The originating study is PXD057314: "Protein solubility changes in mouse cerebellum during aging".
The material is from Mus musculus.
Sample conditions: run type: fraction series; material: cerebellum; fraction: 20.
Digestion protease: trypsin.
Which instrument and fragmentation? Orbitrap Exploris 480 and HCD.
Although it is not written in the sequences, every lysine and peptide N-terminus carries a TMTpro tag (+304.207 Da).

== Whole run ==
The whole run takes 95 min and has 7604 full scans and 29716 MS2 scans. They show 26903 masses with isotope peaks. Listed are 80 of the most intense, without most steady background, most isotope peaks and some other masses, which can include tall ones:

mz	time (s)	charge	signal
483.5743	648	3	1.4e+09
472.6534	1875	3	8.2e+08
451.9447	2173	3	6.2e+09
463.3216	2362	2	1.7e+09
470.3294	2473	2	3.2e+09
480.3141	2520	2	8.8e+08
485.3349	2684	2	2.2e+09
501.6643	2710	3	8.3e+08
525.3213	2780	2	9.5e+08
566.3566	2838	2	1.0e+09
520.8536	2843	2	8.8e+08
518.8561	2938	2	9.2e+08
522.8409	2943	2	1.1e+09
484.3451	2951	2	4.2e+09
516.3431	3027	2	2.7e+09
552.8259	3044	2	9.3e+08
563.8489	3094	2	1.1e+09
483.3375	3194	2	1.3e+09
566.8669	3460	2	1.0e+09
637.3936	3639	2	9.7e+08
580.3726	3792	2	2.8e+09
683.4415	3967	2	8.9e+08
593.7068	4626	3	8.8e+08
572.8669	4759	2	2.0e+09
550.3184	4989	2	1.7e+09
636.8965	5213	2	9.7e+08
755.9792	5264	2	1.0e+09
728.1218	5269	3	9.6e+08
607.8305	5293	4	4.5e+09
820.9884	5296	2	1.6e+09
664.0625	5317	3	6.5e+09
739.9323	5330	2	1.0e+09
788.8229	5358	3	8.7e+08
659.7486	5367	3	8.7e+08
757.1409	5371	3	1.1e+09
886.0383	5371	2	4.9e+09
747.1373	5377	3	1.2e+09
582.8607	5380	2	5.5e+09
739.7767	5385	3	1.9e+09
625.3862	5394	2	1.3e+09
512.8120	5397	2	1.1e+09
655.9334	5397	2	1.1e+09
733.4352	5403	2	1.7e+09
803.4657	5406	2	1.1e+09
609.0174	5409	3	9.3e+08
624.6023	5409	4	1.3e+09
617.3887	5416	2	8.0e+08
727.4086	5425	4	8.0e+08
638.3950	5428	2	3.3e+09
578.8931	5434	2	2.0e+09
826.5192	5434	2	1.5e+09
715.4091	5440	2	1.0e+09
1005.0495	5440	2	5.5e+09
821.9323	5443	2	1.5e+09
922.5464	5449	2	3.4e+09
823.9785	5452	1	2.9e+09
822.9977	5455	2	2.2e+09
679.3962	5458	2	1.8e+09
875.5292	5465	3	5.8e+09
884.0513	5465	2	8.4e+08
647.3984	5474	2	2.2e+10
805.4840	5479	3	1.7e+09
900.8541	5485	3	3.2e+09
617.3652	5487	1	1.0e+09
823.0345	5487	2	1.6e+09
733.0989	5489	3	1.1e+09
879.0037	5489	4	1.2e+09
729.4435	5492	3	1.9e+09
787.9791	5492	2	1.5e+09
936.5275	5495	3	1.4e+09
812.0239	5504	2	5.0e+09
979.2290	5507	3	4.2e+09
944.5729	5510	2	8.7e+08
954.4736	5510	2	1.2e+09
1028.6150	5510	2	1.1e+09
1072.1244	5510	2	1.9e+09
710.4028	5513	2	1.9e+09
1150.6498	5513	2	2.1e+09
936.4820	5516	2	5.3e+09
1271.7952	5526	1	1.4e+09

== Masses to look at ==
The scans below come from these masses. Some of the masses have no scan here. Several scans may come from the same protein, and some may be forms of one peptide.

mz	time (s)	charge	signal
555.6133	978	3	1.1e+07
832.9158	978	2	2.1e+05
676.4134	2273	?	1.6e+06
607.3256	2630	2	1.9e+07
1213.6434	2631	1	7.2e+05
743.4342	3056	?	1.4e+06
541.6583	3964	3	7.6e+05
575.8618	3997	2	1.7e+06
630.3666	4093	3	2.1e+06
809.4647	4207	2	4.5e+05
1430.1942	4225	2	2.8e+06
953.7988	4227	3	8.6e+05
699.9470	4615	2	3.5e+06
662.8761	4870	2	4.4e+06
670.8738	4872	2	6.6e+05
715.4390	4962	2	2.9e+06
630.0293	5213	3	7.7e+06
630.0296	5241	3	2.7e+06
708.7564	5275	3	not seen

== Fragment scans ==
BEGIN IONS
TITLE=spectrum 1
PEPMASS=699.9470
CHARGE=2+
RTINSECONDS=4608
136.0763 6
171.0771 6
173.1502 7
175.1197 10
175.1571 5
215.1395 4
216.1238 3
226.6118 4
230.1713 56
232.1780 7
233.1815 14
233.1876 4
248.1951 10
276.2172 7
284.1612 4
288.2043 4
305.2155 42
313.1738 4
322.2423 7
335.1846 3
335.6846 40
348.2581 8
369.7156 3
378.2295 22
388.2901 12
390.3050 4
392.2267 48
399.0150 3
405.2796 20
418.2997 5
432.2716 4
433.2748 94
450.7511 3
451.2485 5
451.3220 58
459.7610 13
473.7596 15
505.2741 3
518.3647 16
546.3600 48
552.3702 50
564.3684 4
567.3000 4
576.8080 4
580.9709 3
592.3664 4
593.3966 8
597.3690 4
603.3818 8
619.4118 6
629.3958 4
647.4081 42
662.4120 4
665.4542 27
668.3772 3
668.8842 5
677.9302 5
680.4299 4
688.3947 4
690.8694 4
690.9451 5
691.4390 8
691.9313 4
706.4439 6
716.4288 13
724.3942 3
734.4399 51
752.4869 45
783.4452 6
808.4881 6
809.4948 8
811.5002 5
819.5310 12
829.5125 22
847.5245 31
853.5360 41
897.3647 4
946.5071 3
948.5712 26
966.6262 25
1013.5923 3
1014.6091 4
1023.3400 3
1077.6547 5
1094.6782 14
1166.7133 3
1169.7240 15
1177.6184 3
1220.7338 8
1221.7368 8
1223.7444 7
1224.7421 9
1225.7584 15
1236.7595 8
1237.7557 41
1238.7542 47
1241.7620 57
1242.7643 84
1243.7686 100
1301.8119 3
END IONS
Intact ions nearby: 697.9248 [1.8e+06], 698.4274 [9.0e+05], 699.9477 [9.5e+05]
Peak labels: 451.3220 -> y_1 +K, 552.3702 -> y_2 +T, 665.4542 -> y_3 +L, 752.4869 -> y_4 +S, 853.5360 -> y_5 +T, 966.6262 -> y_6 +L, 433.2748 -> b_1 +Q, 546.3600 -> b_2 +L, 647.4081 -> b_3 +T, 734.4399 -> b_4 +S, 847.5245 -> b_5 +L, 948.5712 -> b_6 +T, 629.3958 -> b_3-H2O, 716.4288 -> b_4-H2O, 829.5125 -> b_5-H2O, 405.2796 -> a_1, 518.3647 -> a_2, 619.4118 -> a_3, 706.4439 -> a_4, 819.5310 -> a_5, 690.9451 -> precursor-H2O(2+), 691.4390 -> precursor-NH3(2+), 305.2155 -> cleaved tag
Interpretation: QLTSLTK [high, 99%]
Protein: Surfeit locus protein 2 (Surf2, P09926)

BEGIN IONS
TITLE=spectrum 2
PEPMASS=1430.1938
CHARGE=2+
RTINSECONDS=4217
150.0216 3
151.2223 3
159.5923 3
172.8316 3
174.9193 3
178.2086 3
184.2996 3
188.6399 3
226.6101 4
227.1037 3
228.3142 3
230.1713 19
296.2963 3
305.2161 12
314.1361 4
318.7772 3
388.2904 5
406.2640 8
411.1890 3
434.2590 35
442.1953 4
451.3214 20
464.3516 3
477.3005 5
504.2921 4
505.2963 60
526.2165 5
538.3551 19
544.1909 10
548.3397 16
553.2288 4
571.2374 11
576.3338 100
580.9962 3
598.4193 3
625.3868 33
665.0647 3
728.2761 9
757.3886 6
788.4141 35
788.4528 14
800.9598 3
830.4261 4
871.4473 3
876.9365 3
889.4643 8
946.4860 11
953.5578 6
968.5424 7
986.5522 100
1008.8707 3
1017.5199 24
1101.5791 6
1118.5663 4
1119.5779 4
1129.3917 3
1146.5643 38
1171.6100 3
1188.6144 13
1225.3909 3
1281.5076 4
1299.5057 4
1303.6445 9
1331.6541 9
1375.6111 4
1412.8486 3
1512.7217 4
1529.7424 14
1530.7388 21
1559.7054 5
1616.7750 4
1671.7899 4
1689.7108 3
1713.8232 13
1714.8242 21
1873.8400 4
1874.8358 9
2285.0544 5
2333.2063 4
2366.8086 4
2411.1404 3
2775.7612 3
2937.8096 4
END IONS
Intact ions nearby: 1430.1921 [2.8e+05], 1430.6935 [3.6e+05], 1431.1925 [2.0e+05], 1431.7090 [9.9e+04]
Peak labels: 451.3214 -> y_1 +K, 538.3551 -> y_2 +S, 625.3868 -> y_3 +S, 788.4528 -> y_4 +Y, 986.5522 -> y_6 +PT, 1101.5791 -> y_7 +D, 1188.6144 -> y_8 +S, 1303.6445 -> y_9 +D, 1529.7424 -> y_11 +PE, 1616.7750 -> y_12 +S, 1713.8232 -> y_13 +P, 434.2590 -> b_1 +E, 505.2963 -> b_2 +A, 576.3338 -> b_3 +A, 788.4141 -> b_5 +PD, 889.4643 -> b_6 +T, 946.4860 -> b_7 +G, 1017.5199 -> b_8 +A, 1146.5643 -> b_9 +E, 1671.7899 -> b_14, 1873.8400 -> b_16 +SD, 968.5424 -> y_6-H2O, 1512.7217 -> y_11-NH3, 871.4473 -> b_6-H2O, 406.2640 -> a_1, 477.3005 -> a_2, 548.3397 -> a_3, 1118.5663 -> a_9, 227.1037 -> internal EP, 314.1361 -> internal PDT, 411.1890 -> internal EPSP, 442.1953 -> internal PDTGA, 526.2165 -> internal PSPED, 544.1909 -> internal PEDSD, 571.2374 -> internal PDTGAE, 305.2161 -> cleaved tag, 1119.5779 -> a_9 13C, 1530.7388 -> y_11 13C, 1714.8242 -> y_13 13C
Interpretation: EAAPDTGAEPSPEDSDPTYSSK [high, 99%]
Protein: Cell cycle and apoptosis regulator protein 2 (Ccar2, Q8VDP4)

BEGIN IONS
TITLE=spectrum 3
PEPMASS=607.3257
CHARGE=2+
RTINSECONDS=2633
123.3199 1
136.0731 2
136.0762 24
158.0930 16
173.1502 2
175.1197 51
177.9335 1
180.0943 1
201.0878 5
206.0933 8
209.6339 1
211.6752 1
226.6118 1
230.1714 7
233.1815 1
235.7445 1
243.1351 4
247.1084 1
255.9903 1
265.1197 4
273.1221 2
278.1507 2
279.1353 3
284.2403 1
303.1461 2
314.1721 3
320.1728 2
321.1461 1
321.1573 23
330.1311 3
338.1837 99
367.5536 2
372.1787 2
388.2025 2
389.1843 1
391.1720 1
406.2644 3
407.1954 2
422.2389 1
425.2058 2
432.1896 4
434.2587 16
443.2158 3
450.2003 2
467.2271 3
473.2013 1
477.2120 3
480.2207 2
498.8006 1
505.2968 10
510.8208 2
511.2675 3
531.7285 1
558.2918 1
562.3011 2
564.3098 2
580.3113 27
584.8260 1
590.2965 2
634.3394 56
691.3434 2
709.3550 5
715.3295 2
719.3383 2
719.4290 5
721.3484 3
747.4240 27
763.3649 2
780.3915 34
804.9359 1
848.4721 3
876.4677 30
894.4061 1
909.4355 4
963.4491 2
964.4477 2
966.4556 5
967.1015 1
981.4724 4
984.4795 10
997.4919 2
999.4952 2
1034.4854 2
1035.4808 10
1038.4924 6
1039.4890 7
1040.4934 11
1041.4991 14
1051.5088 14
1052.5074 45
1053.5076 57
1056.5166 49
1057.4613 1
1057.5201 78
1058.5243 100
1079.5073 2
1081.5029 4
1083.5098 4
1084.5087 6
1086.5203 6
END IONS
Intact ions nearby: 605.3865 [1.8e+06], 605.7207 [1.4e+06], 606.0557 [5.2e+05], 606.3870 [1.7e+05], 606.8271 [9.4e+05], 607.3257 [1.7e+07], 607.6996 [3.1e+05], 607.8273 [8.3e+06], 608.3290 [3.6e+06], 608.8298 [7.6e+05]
Peak labels: 175.1197 -> y_1 +R, 338.1837 -> y_2 +Y, 467.2271 -> y_3 +E, 580.3113 -> y_4 +I, 709.3550 -> y_5 +E, 780.3915 -> y_6 +A, 434.2587 -> b_1 +E, 505.2968 -> b_2 +A, 634.3394 -> b_3 +E, 747.4240 -> b_4 +I, 876.4677 -> b_5 +E, 158.0930 -> y_1-NH3, 320.1728 -> y_2-H2O, 321.1573 -> y_2-NH3, 450.2003 -> y_3-NH3, 562.3011 -> y_4-H2O, 691.3434 -> y_5-H2O, 763.3649 -> y_6-NH3, 406.2644 -> a_1, 719.4290 -> a_4, 848.4721 -> a_5, 201.0878 -> internal AE, 243.1351 -> internal EI, 314.1721 -> internal AEI, 372.1787 -> internal EIE, 443.2158 -> internal AEIE, 136.0762 -> imm Y
Interpretation: EAEIEYR [high, 99%]
Protein: Proton-coupled zinc antiporter SLC30A9, mitochondrial (Slc30a9, Q5IRJ6)

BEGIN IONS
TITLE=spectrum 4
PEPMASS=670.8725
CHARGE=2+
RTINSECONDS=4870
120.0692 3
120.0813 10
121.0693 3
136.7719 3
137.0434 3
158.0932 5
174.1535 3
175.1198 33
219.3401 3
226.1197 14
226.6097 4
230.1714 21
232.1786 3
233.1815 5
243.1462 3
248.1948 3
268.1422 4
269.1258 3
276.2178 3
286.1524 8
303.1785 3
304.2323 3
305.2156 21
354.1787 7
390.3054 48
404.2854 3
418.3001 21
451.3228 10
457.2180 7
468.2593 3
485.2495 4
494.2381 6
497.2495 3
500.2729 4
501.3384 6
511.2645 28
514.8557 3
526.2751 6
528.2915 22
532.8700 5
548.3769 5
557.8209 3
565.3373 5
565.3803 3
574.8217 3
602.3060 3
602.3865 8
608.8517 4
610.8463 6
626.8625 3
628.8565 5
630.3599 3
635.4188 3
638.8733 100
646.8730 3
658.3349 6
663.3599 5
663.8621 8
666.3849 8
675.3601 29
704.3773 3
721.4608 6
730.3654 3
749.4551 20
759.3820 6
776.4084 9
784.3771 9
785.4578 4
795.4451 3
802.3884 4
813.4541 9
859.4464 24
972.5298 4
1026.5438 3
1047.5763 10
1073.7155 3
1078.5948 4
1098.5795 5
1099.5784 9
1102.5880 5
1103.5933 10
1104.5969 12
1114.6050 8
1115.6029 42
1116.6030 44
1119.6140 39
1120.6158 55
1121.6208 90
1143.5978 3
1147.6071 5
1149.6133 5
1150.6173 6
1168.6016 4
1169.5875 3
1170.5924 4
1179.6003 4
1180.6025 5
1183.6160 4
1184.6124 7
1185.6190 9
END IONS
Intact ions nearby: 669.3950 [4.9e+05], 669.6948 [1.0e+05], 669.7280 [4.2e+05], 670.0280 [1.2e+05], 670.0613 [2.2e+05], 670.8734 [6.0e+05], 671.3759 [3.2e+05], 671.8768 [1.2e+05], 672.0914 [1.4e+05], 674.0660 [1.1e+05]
Peak labels: 175.1198 -> y_1 +R, 303.1785 -> y_2 +Q, 528.2915 -> y_4 +PQ, 675.3601 -> y_5 +F, 776.4084 -> y_6 +T, 418.3001 -> b_1 +I, 565.3373 -> b_2 +M[Oxidation], 666.3849 -> b_3 +T, 813.4541 -> b_4 +F, 158.0932 -> y_1-NH3, 286.1524 -> y_2-NH3, 511.2645 -> y_4-NH3, 658.3349 -> y_5-NH3, 759.3820 -> y_6-NH3, 859.4464 -> y_7-CH4SO, 501.3384 -> b_2-CH4SO, 602.3865 -> b_3-CH4SO, 749.4551 -> b_4-CH4SO, 795.4451 -> b_4-H2O, 390.3054 -> a_1, 785.4578 -> a_4, 638.8733 -> precursor-CH4SO(2+), 354.1787 -> internal PQQ, 120.0813 -> imm F, 305.2156 -> cleaved tag
Interpretation: IM[Oxidation]TFPQQR [high, 99%]
Protein: sn-1-specific diacylglycerol lipase ABHD11 (Abhd11, Q8K4F5)

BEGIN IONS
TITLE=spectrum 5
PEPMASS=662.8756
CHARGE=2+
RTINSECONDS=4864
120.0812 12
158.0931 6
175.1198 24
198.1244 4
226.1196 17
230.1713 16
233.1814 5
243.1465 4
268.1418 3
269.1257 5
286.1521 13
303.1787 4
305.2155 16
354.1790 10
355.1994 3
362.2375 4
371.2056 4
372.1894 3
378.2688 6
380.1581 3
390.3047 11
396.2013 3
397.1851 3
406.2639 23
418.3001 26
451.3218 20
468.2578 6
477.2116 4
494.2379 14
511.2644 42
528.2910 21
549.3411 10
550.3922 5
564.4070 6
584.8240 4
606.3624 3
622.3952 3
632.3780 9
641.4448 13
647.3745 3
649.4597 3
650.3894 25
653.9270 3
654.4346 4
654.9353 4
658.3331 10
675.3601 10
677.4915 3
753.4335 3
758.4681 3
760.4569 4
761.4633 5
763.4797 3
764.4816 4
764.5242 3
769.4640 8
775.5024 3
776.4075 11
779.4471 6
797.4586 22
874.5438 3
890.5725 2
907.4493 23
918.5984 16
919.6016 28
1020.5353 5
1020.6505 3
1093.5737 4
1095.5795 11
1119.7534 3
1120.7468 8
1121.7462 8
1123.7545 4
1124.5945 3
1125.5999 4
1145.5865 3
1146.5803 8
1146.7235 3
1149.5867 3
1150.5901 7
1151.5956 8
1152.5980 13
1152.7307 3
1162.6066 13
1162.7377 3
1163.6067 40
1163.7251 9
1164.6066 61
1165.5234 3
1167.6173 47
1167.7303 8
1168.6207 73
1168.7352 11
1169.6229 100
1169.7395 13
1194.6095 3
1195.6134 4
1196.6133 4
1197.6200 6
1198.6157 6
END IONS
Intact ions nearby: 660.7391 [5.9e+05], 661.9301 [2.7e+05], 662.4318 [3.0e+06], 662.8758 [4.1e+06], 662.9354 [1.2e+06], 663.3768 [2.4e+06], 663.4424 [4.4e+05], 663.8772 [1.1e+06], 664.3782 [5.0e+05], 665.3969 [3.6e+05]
Against scan 4, this peptide measures about 15.99 Da lighter. Shared peaks include that scan's b_1, y_1, y_2, y_4, y_5 and y_6. Moved by the same mass: that scan's b_2 to 549.3411, b_3 to 650.3894, b_4 to 797.4586.
Peak labels: 175.1198 -> y_1 +R, 303.1787 -> y_2 +Q, 528.2910 -> y_4 +PQ, 675.3601 -> y_5 +F, 776.4075 -> y_6 +T, 907.4493 -> y_7 +M, 418.3001 -> b_1 +I, 549.3411 -> b_2 +M, 650.3894 -> b_3 +T, 797.4586 -> b_4 +F, 158.0931 -> y_1-NH3, 286.1521 -> y_2-NH3, 511.2644 -> y_4-NH3, 658.3331 -> y_5-NH3, 632.3780 -> b_3-H2O, 779.4471 -> b_4-H2O, 390.3047 -> a_1, 622.3952 -> a_3, 769.4640 -> a_4, 354.1790 -> internal PQQ, 120.0812 -> imm F, 305.2155 -> cleaved tag
Interpretation: IMTFPQQR [high, 99%]
Protein: sn-1-specific diacylglycerol lipase ABHD11 (Abhd11, Q8K4F5)
Further peaks fit a co-eluting peptide: TPGSLLK/2 at m/z 662.43, with 451.3218 -> y_1, 564.4070 -> y_2, 647.3745 -> b_4, 677.4915 -> y_3, 760.4569 -> b_5, 764.5242 -> y_4, 918.5984 -> y_6

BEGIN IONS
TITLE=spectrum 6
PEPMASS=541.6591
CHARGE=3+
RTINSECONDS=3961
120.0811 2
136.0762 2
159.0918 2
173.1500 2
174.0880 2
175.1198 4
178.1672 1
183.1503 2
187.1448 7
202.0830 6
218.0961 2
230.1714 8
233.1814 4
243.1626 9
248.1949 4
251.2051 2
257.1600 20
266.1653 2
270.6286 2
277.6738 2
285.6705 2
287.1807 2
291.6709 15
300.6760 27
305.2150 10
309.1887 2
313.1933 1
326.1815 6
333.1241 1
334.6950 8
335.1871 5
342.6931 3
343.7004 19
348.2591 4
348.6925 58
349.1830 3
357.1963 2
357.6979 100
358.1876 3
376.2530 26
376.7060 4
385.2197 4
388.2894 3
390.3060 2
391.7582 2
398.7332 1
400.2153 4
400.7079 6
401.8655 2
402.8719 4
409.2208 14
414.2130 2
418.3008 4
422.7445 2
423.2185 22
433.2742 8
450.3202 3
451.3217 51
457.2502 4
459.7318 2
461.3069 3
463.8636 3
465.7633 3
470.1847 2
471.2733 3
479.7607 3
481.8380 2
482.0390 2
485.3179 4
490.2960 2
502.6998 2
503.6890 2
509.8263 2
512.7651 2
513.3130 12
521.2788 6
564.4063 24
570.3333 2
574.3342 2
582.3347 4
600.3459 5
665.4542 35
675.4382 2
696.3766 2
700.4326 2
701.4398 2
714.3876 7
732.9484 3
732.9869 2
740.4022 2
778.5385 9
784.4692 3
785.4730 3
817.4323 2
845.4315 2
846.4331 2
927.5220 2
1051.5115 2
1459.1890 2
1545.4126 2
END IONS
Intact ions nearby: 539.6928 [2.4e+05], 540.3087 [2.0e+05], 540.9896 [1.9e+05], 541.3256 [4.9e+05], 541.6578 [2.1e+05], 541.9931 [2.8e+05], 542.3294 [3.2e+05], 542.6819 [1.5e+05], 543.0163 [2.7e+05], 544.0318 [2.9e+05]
Peak labels: 451.3217 -> y_1 +K, 564.4063 -> y_2 +I, 665.4542 -> y_3 +T, 778.5385 -> y_4 +L, 376.2530 -> b_1 +A, 513.3130 -> b_2 +H, 257.1600 -> b_2(2+), 600.3459 -> b_3 +S, 300.6760 -> b_3(2+), 714.3876 -> b_4 +N, 357.6979 -> b_4(2+), 845.4315 -> b_5 +M, 423.2185 -> b_5(2+), 479.7607 -> b_6(2+) +L, 582.3347 -> b_3-H2O, 291.6709 -> b_3-H2O(2+), 696.3766 -> b_4-H2O, 348.6925 -> b_4-H2O(2+), 349.1830 -> b_4-NH3(2+), 414.2130 -> b_5-H2O(2+), 521.2788 -> b_7-H2O(2+), 348.2591 -> a_1, 485.3179 -> a_2, 817.4323 -> a_5, 174.0880 -> internal SN-CO, 202.0830 -> internal SN, 333.1241 -> internal SNM, 470.1847 -> internal HSNM, 305.2150 -> cleaved tag, 846.4331 -> b_5 13C
Interpretation: AHSNMLTIK [high, 99%]
Protein: Autophagy-related protein 2 homolog B (Atg2b, Q80XK6)

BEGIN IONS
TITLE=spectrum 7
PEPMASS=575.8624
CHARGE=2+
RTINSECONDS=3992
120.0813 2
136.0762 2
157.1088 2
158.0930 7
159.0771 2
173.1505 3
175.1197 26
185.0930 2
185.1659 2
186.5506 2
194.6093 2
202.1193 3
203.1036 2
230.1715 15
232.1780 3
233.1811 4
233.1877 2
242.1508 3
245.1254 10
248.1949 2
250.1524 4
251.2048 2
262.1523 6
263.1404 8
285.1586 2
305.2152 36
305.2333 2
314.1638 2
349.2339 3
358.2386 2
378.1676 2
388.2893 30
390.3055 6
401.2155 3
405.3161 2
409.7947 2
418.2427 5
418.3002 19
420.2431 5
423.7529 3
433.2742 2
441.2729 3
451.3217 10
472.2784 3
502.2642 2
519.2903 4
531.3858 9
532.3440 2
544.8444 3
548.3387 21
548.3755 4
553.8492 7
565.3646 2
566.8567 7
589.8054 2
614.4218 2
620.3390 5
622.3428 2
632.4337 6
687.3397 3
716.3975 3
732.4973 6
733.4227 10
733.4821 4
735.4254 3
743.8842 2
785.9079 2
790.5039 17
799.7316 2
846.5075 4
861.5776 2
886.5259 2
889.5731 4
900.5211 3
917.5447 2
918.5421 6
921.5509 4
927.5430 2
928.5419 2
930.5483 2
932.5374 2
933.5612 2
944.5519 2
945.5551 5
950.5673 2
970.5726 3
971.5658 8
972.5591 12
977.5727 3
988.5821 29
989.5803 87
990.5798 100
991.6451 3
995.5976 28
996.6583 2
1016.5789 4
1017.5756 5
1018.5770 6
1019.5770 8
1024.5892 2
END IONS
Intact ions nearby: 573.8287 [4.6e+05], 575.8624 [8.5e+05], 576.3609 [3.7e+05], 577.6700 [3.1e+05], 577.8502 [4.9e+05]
Peak labels: 175.1197 -> y_1 +R, 262.1523 -> y_2 +S, 418.2427 -> y_4 +GV, 519.2903 -> y_5 +T, 620.3390 -> y_6 +T, 733.4227 -> y_7 +L, 418.3002 -> b_1 +L, 531.3858 -> b_2 +L, 632.4337 -> b_3 +T, 733.4821 -> b_4 +T, 790.5039 -> b_5 +G, 889.5731 -> b_6 +V, 157.1088 -> y_1-H2O, 158.0930 -> y_1-NH3, 245.1254 -> y_2-NH3, 401.2155 -> y_4-NH3, 502.2642 -> y_5-NH3, 716.3975 -> y_7-NH3, 614.4218 -> b_3-H2O, 390.3055 -> a_1, 861.5776 -> a_6, 566.8567 -> precursor-H2O(2+), 305.2152 -> cleaved tag
Interpretation: LLTTGVSR [high, 99%]
Protein: Coronin-2B (Coro2b, Q8BH44)

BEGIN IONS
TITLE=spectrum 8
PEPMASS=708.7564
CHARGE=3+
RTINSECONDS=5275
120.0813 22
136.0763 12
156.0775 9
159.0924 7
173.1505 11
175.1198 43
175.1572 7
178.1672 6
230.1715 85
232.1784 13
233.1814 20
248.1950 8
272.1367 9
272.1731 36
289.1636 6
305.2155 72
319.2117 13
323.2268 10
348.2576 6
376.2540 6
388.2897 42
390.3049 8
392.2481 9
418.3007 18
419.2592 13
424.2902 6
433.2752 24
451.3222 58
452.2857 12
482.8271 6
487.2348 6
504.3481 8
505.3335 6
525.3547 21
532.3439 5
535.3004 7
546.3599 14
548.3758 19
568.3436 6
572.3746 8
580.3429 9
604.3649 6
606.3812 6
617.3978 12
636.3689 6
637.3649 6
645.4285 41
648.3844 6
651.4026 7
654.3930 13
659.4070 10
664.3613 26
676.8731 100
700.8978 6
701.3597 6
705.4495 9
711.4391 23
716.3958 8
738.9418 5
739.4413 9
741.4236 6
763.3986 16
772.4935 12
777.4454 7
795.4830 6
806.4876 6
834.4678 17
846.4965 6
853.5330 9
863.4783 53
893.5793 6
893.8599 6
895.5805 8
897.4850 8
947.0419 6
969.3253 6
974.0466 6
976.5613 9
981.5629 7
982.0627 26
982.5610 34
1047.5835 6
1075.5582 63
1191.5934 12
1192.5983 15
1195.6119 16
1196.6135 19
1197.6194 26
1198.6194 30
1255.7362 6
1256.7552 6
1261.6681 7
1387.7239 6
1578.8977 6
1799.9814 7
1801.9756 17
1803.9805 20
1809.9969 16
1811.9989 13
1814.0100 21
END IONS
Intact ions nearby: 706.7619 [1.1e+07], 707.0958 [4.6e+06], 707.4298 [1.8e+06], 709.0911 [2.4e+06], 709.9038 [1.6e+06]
Peak labels: 175.1198 -> y_1 +R, 289.1636 -> y_2 +N, 535.3004 -> y_4 +FV, 648.3844 -> y_5 +L, 863.4783 -> y_7 +NT, 1075.5582 -> y_9 +PD, 1578.8977 -> y_11 +AK, 846.4965 -> y_12(2+) +L, 433.2752 -> b_1 +Q, 546.3599 -> b_2 +L, 617.3978 -> b_3 +A, 525.3547 -> b_4(2+) +K, 738.9418 -> b_8(2+), 795.4830 -> b_9(2+) +L, 272.1367 -> y_2-NH3, 120.0813 -> imm F, 305.2155 -> cleaved tag, 739.4413 -> b_8(2+) 13C
Interpretation: QLAKPDNTLFVNR [high, 99%]
Protein: Vacuolar protein sorting-associated protein 8 homolog (Vps8, Q0P5W1)

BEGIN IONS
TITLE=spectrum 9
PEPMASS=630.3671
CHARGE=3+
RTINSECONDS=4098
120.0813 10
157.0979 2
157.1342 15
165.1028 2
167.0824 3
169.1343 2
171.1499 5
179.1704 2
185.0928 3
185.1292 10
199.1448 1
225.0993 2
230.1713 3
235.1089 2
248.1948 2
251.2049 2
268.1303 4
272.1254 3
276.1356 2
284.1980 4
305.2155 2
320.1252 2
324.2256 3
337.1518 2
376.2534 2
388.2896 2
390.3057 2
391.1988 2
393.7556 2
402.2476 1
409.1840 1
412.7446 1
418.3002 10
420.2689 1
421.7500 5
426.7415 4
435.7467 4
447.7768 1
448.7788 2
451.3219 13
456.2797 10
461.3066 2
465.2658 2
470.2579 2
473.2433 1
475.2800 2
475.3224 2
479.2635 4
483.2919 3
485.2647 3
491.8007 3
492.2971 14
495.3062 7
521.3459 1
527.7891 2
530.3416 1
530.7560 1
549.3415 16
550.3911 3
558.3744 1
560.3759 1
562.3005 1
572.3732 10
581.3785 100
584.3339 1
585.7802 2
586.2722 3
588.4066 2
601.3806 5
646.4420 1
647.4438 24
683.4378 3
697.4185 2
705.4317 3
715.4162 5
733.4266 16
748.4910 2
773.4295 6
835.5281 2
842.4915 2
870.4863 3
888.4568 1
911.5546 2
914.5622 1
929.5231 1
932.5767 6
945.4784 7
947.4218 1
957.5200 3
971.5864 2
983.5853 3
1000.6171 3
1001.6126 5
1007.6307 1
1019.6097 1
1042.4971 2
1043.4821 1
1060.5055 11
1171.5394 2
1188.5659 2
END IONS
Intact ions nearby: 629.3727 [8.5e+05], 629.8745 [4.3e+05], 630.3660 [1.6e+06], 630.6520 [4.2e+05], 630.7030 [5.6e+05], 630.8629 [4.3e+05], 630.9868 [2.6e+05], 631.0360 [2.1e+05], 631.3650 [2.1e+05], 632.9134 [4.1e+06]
Peak labels: 451.3219 -> y_1 +K, 550.3911 -> y_2 +V, 647.4438 -> y_3 +P, 324.2256 -> y_3(2+), 748.4910 -> y_4 +T, 835.5281 -> y_5 +S, 932.5767 -> y_6 +P, 1019.6097 -> y_7 +S, 418.3002 -> b_1 +L, 549.3415 -> b_2 +M, 733.4266 -> b_4 +PS, 870.4863 -> b_5 +H, 435.7467 -> b_5(2+), 957.5200 -> b_6 +S, 479.2635 -> b_6(2+), 527.7891 -> b_7(2+) +P, 914.5622 -> y_6-H2O, 715.4162 -> b_4-H2O, 426.7415 -> b_5-H2O(2+), 470.2579 -> b_6-H2O(2+), 562.3005 -> b_8-H2O(2+), 390.3057 -> a_1, 521.3459 -> a_2, 705.4317 -> a_4, 842.4915 -> a_5, 929.5231 -> a_6, 272.1254 -> internal SPS, 409.1840 -> internal PSHS, 305.2155 -> cleaved tag
Interpretation: LMPSHSPSTPVK [high, 99%]
Protein: Uncharacterized protein (2310061I04Rik, Q3UM69)

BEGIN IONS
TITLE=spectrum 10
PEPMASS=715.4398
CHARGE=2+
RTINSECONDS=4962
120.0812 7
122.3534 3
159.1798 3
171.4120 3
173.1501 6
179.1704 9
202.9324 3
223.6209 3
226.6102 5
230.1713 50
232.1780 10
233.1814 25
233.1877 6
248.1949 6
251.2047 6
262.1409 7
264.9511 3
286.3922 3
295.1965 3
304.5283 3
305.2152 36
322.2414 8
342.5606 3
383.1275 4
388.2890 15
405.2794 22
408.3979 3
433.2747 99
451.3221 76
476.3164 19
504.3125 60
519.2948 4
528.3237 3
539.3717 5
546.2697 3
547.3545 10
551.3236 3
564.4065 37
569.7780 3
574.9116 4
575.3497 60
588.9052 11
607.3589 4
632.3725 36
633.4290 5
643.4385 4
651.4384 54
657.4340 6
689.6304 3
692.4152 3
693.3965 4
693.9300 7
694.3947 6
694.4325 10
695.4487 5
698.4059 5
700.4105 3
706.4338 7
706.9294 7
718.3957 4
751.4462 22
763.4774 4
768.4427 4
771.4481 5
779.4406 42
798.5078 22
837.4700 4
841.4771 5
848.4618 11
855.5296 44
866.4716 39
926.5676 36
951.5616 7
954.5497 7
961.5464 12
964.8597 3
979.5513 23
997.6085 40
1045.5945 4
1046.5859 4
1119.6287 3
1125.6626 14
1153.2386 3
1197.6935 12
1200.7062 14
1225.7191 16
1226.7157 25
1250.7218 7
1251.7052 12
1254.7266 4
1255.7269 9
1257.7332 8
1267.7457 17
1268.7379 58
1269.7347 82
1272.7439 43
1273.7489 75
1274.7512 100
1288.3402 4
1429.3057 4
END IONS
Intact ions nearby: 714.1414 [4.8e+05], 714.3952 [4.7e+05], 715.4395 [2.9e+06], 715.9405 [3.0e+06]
Peak labels: 451.3221 -> y_1 +K, 564.4065 -> y_2 +L, 651.4384 -> y_3 +S, 798.5078 -> y_4 +F, 855.5296 -> y_5 +G, 926.5676 -> y_6 +A, 997.6085 -> y_7 +A, 433.2747 -> b_1 +Q, 504.3125 -> b_2 +A, 575.3497 -> b_3 +A, 632.3725 -> b_4 +G, 779.4406 -> b_5 +F, 866.4716 -> b_6 +S, 979.5513 -> b_7 +L, 633.4290 -> y_3-H2O, 848.4618 -> b_6-H2O, 961.5464 -> b_7-H2O, 405.2794 -> a_1, 476.3164 -> a_2, 547.3545 -> a_3, 751.4462 -> a_5, 951.5616 -> a_7, 706.4338 -> precursor-H2O(2+), 706.9294 -> precursor-NH3(2+), 120.0812 -> imm F, 305.2152 -> cleaved tag
Interpretation: QAAGFSLK [high, 99%]
Protein: Nicotinate-nucleotide pyrophosphorylase [carboxylating] (Qprt, Q91X91)

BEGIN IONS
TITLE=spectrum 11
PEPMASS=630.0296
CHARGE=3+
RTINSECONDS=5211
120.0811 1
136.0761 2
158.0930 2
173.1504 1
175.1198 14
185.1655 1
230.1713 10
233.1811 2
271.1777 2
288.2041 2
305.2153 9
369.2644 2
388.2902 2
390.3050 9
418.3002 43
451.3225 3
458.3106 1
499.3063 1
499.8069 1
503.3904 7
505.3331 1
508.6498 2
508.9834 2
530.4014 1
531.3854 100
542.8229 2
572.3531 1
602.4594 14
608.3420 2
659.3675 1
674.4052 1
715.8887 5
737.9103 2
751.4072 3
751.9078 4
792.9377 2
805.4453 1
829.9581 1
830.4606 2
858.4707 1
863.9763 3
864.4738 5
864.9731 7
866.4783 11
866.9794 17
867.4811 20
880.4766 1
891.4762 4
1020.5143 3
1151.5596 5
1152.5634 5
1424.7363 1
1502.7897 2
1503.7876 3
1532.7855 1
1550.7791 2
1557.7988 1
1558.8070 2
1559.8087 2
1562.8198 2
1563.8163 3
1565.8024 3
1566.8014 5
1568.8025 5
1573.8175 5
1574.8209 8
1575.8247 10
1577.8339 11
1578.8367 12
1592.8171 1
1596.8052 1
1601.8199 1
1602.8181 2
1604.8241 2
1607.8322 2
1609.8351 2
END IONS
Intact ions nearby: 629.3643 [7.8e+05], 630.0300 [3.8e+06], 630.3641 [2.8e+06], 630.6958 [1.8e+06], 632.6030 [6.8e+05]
Peak labels: 175.1198 -> y_1 +R, 288.2041 -> y_2 +L, 458.3106 -> y_4 +AV, 572.3531 -> y_5 +N, 891.4762 -> y_8 +SMT, 1020.5143 -> y_9 +E, 1151.5596 -> y_10 +M, 369.2644 -> b_1(2+) +K, 499.3063 -> b_3(2+) +ME, 542.8229 -> b_4(2+) +S, 608.3420 -> b_5(2+) +M, 715.8887 -> b_7(2+) +TN, 751.4072 -> b_8(2+) +A, 158.0930 -> y_1-NH3, 271.1777 -> y_2-NH3, 305.2153 -> cleaved tag, 499.8069 -> b_3(2+) 13C, 751.9078 -> b_8(2+) 13C, 1152.5634 -> y_10 13C
Interpretation: KMESMTNAVLR [fairly high, 90%]
Protein: Alpha-ketoglutarate-dependent dioxygenase FTO (Fto, Q8BGW1)

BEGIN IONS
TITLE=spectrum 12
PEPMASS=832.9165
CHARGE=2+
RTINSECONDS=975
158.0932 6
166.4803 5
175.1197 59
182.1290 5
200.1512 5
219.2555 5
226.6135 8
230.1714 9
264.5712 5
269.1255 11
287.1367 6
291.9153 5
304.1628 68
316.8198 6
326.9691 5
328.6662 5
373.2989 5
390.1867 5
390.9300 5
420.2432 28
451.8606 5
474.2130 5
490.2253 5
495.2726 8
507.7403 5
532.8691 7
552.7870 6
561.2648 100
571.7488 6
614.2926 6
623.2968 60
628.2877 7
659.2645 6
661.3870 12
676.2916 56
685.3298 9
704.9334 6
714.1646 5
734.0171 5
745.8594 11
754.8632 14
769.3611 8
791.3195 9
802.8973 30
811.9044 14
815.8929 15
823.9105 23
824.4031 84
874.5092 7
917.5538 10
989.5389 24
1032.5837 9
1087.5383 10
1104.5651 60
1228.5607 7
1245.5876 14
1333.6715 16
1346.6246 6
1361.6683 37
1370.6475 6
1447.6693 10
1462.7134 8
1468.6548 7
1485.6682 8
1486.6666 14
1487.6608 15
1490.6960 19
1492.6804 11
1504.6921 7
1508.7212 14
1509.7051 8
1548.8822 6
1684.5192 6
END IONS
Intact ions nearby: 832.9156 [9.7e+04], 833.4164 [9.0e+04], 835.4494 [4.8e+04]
Peak labels: 175.1197 -> y_1 +R, 304.1628 -> y_2 +E, 490.2253 -> y_4 +GE, 561.2648 -> y_5 +A, 676.2916 -> y_6 +D, 791.3195 -> y_7 +D, 474.2130 -> y_8(2+) +R, 1245.5876 -> y_11 +LQG, 623.2968 -> y_11(2+), 420.2432 -> b_1 +D, 661.3870 -> b_3 +LQ, 874.5092 -> b_5 +GR, 989.5389 -> b_6 +D, 495.2726 -> b_6(2+), 1104.5651 -> b_7 +D, 552.7870 -> b_7(2+), 1361.6683 -> b_10 +AGE, 745.8594 -> b_11(2+) +E, 158.0932 -> y_1-NH3, 287.1367 -> y_2-NH3, 659.2645 -> y_6-NH3, 1228.5607 -> y_11-NH3, 614.2926 -> y_11-H2O(2+), 1087.5383 -> b_7-NH3, 1333.6715 -> a_10, 823.9105 -> precursor-H2O(2+), 824.4031 -> precursor-NH3(2+)
Interpretation: DLQGRDDAGEER [high, 99%]
Protein: Myosin-14 (Myh14, Q6URW6)

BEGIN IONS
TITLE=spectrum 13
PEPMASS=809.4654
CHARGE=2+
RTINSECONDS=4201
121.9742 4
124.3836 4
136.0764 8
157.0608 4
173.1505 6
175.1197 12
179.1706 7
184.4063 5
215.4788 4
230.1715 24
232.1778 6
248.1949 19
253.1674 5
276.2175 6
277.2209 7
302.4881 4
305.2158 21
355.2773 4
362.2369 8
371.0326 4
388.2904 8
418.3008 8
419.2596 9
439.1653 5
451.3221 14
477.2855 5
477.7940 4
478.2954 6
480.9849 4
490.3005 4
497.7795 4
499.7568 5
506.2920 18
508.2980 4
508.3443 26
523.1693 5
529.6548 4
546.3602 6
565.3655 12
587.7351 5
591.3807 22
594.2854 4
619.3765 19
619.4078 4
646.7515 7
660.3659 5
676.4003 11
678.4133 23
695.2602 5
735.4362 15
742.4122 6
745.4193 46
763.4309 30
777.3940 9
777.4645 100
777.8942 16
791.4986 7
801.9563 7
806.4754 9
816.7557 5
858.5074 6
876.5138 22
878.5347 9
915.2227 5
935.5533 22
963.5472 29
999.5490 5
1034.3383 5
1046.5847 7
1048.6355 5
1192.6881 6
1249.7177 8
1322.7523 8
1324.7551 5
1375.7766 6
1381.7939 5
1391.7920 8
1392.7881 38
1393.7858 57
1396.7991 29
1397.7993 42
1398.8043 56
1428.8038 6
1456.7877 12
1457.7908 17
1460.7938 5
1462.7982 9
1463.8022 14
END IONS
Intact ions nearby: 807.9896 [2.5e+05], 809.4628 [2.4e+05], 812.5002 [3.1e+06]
Peak labels: 451.3221 -> y_1 +K, 508.3443 -> y_2 +G, 742.4122 -> y_4 +SM[Oxidation], 999.5490 -> y_7 +GSL, 362.2369 -> b_1 +G, 419.2596 -> b_2 +G, 506.2920 -> b_3 +S, 619.3765 -> b_4 +L, 676.4003 -> b_5 +G, 763.4309 -> b_6 +S, 876.5138 -> b_7 +L, 963.5472 -> b_8 +S, 678.4133 -> y_4-CH4SO, 791.4986 -> y_5-CH4SO, 878.5347 -> y_6-CH4SO, 1048.6355 -> y_8-CH4SO, 1192.6881 -> y_10-CH4SO, 745.4193 -> b_6-H2O, 858.5074 -> b_7-H2O, 1046.5847 -> b_9-CH4SO, 478.2954 -> a_3, 591.3807 -> a_4, 735.4362 -> a_6, 935.5533 -> a_8, 777.4645 -> precursor-CH4SO(2+), 305.2158 -> cleaved tag
Interpretation: GGSLGSLSM[Oxidation]GK [high, 99%]
Protein: Coiled-coil domain-containing protein 136 (Ccdc136, Q3TVA9)

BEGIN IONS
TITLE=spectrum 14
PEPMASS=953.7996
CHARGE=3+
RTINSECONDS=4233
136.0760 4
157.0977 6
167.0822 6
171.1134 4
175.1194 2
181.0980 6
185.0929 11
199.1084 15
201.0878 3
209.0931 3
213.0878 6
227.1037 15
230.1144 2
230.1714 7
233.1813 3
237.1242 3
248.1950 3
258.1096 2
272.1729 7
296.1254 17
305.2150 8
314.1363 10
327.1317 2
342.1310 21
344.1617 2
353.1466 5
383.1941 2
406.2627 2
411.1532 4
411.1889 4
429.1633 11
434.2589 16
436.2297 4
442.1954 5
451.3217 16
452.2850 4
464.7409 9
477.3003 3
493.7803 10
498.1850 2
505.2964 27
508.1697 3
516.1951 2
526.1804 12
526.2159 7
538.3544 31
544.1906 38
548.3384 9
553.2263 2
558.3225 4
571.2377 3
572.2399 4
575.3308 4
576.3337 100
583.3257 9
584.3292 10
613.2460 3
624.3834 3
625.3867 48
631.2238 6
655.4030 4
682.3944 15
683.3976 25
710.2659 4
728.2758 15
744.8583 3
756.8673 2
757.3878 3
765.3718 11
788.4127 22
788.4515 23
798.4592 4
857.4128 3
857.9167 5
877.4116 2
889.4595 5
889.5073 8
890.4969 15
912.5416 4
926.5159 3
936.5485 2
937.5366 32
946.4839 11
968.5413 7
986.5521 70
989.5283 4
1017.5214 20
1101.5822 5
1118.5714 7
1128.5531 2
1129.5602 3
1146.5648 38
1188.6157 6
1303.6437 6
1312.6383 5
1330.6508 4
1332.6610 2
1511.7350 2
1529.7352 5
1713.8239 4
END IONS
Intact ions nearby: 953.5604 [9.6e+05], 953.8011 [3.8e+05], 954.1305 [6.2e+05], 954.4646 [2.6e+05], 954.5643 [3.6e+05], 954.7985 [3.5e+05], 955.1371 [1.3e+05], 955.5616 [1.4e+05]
The same neutral mass as scan 2, in a different charge state and at about the same time. Recurring here: that scan's y_3, y_4, y_6, y_7, y_8, y_9, y_11 and y_13.
Peak labels: 451.3217 -> y_1 +K, 538.3544 -> y_2 +S, 625.3867 -> y_3 +S, 788.4515 -> y_4 +Y, 889.5073 -> y_5 +T, 986.5521 -> y_6 +P, 493.7803 -> y_6(2+), 1101.5822 -> y_7 +D, 1188.6157 -> y_8 +S, 1303.6437 -> y_9 +D, 1529.7352 -> y_11 +PE, 765.3718 -> y_11(2+), 1713.8239 -> y_13 +PS, 857.4128 -> y_13(2+), 434.2589 -> b_1 +E, 505.2964 -> b_2 +A, 576.3337 -> b_3 +A, 788.4127 -> b_5 +PD, 889.4595 -> b_6 +T, 946.4839 -> b_7 +G, 1017.5214 -> b_8 +A, 1146.5648 -> b_9 +E, 1330.6508 -> b_11 +PS, 968.5413 -> y_6-H2O, 1511.7350 -> y_11-H2O, 558.3225 -> b_3-H2O, 1128.5531 -> b_9-H2O, 1312.6383 -> b_11-H2O, 406.2627 -> a_1, 477.3003 -> a_2, 548.3384 -> a_3, 989.5283 -> a_8, 1118.5714 -> a_9, 157.0977 -> internal PS-CO, 167.0822 -> internal PS-H2O, 171.1134 -> internal PT-CO, 181.0980 -> internal PT-H2O, 185.0929 -> internal PS, 199.1084 -> internal PT, 201.0878 -> internal AE, 209.0931 -> internal EP-H2O, 213.0878 -> internal PD, 227.1037 -> internal EP, 230.1144 -> internal TGA, 258.1096 -> internal GAE, 296.1254 -> internal PDT-H2O, 314.1363 -> internal PDT, 342.1310 -> internal PED, 411.1889 -> internal EPSP, 429.1633 -> internal SPED, 442.1954 -> internal PDTGA, 526.2159 -> internal PSPED, 544.1906 -> internal PEDSD, 571.2377 -> internal PDTGAE, 613.2460 -> internal PSPEDS, 136.0760 -> imm Y, 305.2150 -> cleaved tag, 857.9167 -> y_13(2+) 13C, 1129.5602 -> b_9-H2O 13C
Interpretation: EAAPDTGAEPSPEDSDPTYSSK [high, 99%]
Protein: Cell cycle and apoptosis regulator protein 2 (Ccar2, Q8VDP4)

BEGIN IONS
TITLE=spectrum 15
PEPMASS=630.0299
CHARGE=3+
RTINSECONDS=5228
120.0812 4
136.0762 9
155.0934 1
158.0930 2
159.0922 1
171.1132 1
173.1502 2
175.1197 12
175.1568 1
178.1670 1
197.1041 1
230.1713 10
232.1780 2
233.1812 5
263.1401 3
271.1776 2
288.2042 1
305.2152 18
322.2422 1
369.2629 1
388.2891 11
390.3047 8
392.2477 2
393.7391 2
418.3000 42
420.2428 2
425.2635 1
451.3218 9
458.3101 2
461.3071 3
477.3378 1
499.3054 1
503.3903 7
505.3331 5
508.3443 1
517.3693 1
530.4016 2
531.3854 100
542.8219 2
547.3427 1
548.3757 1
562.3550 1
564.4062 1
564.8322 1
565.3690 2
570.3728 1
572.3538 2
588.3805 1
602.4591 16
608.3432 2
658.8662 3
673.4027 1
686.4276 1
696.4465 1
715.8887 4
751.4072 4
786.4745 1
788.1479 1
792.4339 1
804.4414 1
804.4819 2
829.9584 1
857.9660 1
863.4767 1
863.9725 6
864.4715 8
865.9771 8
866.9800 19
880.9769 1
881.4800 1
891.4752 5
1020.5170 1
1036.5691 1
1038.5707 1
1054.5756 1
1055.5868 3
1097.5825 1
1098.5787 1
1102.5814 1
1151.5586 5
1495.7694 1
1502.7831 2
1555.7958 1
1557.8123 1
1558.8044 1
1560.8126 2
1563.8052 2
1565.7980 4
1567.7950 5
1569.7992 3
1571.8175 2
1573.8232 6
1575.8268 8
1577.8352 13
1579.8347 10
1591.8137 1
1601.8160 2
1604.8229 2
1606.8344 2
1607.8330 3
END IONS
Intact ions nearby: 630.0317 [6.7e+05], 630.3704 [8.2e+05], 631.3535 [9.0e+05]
Same precursor as scan 11 and at about the same time. The peaks in common include that scan's b_8(2+), y_1, y_2, y_4, y_5, y_8, y_9 and y_10.
Peak labels: 175.1197 -> y_1 +R, 288.2042 -> y_2 +L, 458.3101 -> y_4 +AV, 572.3538 -> y_5 +N, 673.4027 -> y_6 +T, 804.4414 -> y_7 +M, 891.4752 -> y_8 +S, 1020.5170 -> y_9 +E, 1151.5586 -> y_10 +M, 369.2629 -> b_1(2+) +K, 499.3054 -> b_3(2+) +ME, 542.8219 -> b_4(2+) +S, 608.3432 -> b_5(2+) +M, 658.8662 -> b_6(2+) +T, 715.8887 -> b_7(2+) +N, 751.4072 -> b_8(2+) +A, 158.0930 -> y_1-NH3, 271.1776 -> y_2-NH3, 792.4339 -> b_9-NH3(2+), 305.2152 -> cleaved tag
Interpretation: KMESMTNAVLR [fairly high, 90%]
Protein: Alpha-ketoglutarate-dependent dioxygenase FTO (Fto, Q8BGW1)

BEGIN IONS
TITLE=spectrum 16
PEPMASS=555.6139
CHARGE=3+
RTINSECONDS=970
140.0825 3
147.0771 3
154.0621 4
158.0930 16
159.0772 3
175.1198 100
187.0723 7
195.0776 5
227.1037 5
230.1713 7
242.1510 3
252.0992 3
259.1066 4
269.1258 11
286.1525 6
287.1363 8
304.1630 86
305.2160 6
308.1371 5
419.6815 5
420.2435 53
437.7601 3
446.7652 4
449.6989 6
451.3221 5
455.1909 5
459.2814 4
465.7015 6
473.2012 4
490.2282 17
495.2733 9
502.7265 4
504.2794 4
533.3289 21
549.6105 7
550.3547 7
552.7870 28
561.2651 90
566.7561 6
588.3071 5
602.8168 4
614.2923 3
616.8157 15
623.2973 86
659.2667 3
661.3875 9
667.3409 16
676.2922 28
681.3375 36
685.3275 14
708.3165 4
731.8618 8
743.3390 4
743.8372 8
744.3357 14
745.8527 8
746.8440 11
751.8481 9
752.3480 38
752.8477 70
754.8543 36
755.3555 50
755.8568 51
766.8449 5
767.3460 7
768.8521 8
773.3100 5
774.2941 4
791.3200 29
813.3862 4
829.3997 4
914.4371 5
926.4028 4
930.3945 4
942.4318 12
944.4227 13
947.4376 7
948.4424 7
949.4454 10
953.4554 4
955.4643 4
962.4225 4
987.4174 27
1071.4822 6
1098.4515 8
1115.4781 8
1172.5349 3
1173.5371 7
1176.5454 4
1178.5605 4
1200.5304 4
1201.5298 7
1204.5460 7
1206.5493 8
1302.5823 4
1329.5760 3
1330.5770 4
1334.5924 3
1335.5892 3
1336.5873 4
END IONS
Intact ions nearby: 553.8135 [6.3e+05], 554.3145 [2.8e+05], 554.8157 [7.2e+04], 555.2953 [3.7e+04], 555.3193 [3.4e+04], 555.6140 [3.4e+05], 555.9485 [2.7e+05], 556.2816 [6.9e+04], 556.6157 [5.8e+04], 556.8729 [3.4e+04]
Same neutral mass as scan 12, in a different charge state and at about the same time. Recurring here: scan 12's b_11(2+), y_1, y_2, y_4, y_5, y_6, y_7 and y_11(2+).
Peak labels: 175.1198 -> y_1 +R, 304.1630 -> y_2 +E, 490.2282 -> y_4 +GE, 561.2651 -> y_5 +A, 676.2922 -> y_6 +D, 791.3200 -> y_7 +D, 502.7265 -> y_9(2+) +GR, 566.7561 -> y_10(2+) +Q, 623.2973 -> y_11(2+) +L, 420.2435 -> b_1 +D, 533.3289 -> b_2 +L, 661.3875 -> b_3 +Q, 437.7601 -> b_5(2+) +GR, 495.2733 -> b_6(2+) +D, 552.7870 -> b_7(2+) +D, 588.3071 -> b_8(2+) +A, 616.8157 -> b_9(2+) +G, 681.3375 -> b_10(2+) +E, 745.8527 -> b_11(2+) +E, 158.0930 -> y_1-NH3, 286.1525 -> y_2-H2O, 287.1363 -> y_2-NH3, 473.2012 -> y_4-NH3, 659.2667 -> y_6-NH3, 773.3100 -> y_7-H2O, 774.2941 -> y_7-NH3, 930.3945 -> y_8-NH3, 465.7015 -> y_8-NH3(2+), 987.4174 -> y_9-NH3, 1115.4781 -> y_10-NH3, 614.2923 -> y_11-H2O(2+), 549.6105 -> precursor-H2O(3+), 159.0772 -> internal DA-CO, 187.0723 -> internal DA, 242.1510 -> internal LQ, 305.2160 -> cleaved tag
Interpretation: DLQGRDDAGEER [high, 99%]
Protein: Myosin-14 (Myh14, Q6URW6)

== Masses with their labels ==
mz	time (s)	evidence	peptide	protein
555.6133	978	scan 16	DLQGRDDAGEER	Myh14
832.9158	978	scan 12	DLQGRDDAGEER	Myh14
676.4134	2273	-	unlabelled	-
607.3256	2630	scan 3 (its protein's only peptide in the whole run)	EAEIEYR	Slc30a9 (rests on one peptide)
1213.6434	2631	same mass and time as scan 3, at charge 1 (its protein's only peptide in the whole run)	EAEIEYR	Slc30a9 (rests on one peptide)
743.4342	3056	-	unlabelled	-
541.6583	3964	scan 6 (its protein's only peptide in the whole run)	AHSNMLTIK	Atg2b (rests on one peptide)
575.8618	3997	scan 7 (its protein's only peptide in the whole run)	LLTTGVSR	Coro2b (rests on one peptide)
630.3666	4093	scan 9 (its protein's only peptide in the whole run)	LMPSHSPSTPVK	Uncharacterized protein (Q3UM69) (rests on one peptide)
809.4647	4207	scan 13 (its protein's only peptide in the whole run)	GGSLGSLSM[Oxidation]GK	Ccdc136 (rests on one peptide)
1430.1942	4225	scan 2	EAAPDTGAEPSPEDSDPTYSSK	Ccar2
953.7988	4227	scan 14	EAAPDTGAEPSPEDSDPTYSSK	Ccar2
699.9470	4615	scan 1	QLTSLTK	Surf2
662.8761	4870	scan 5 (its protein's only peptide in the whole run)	IMTFPQQR	Abhd11 (rests on one peptide)
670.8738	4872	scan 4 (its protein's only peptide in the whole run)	IM[Oxidation]TFPQQR	Abhd11 (rests on one peptide)
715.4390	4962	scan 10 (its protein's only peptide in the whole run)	QAAGFSLK	Qprt (rests on one peptide)
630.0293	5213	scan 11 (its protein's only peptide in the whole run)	KMESMTNAVLR	Fto (rests on one peptide)
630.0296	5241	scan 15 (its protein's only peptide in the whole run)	KMESMTNAVLR	Fto (rests on one peptide)
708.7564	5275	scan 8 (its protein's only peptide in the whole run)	QLAKPDNTLFVNR	Vps8 (rests on one peptide)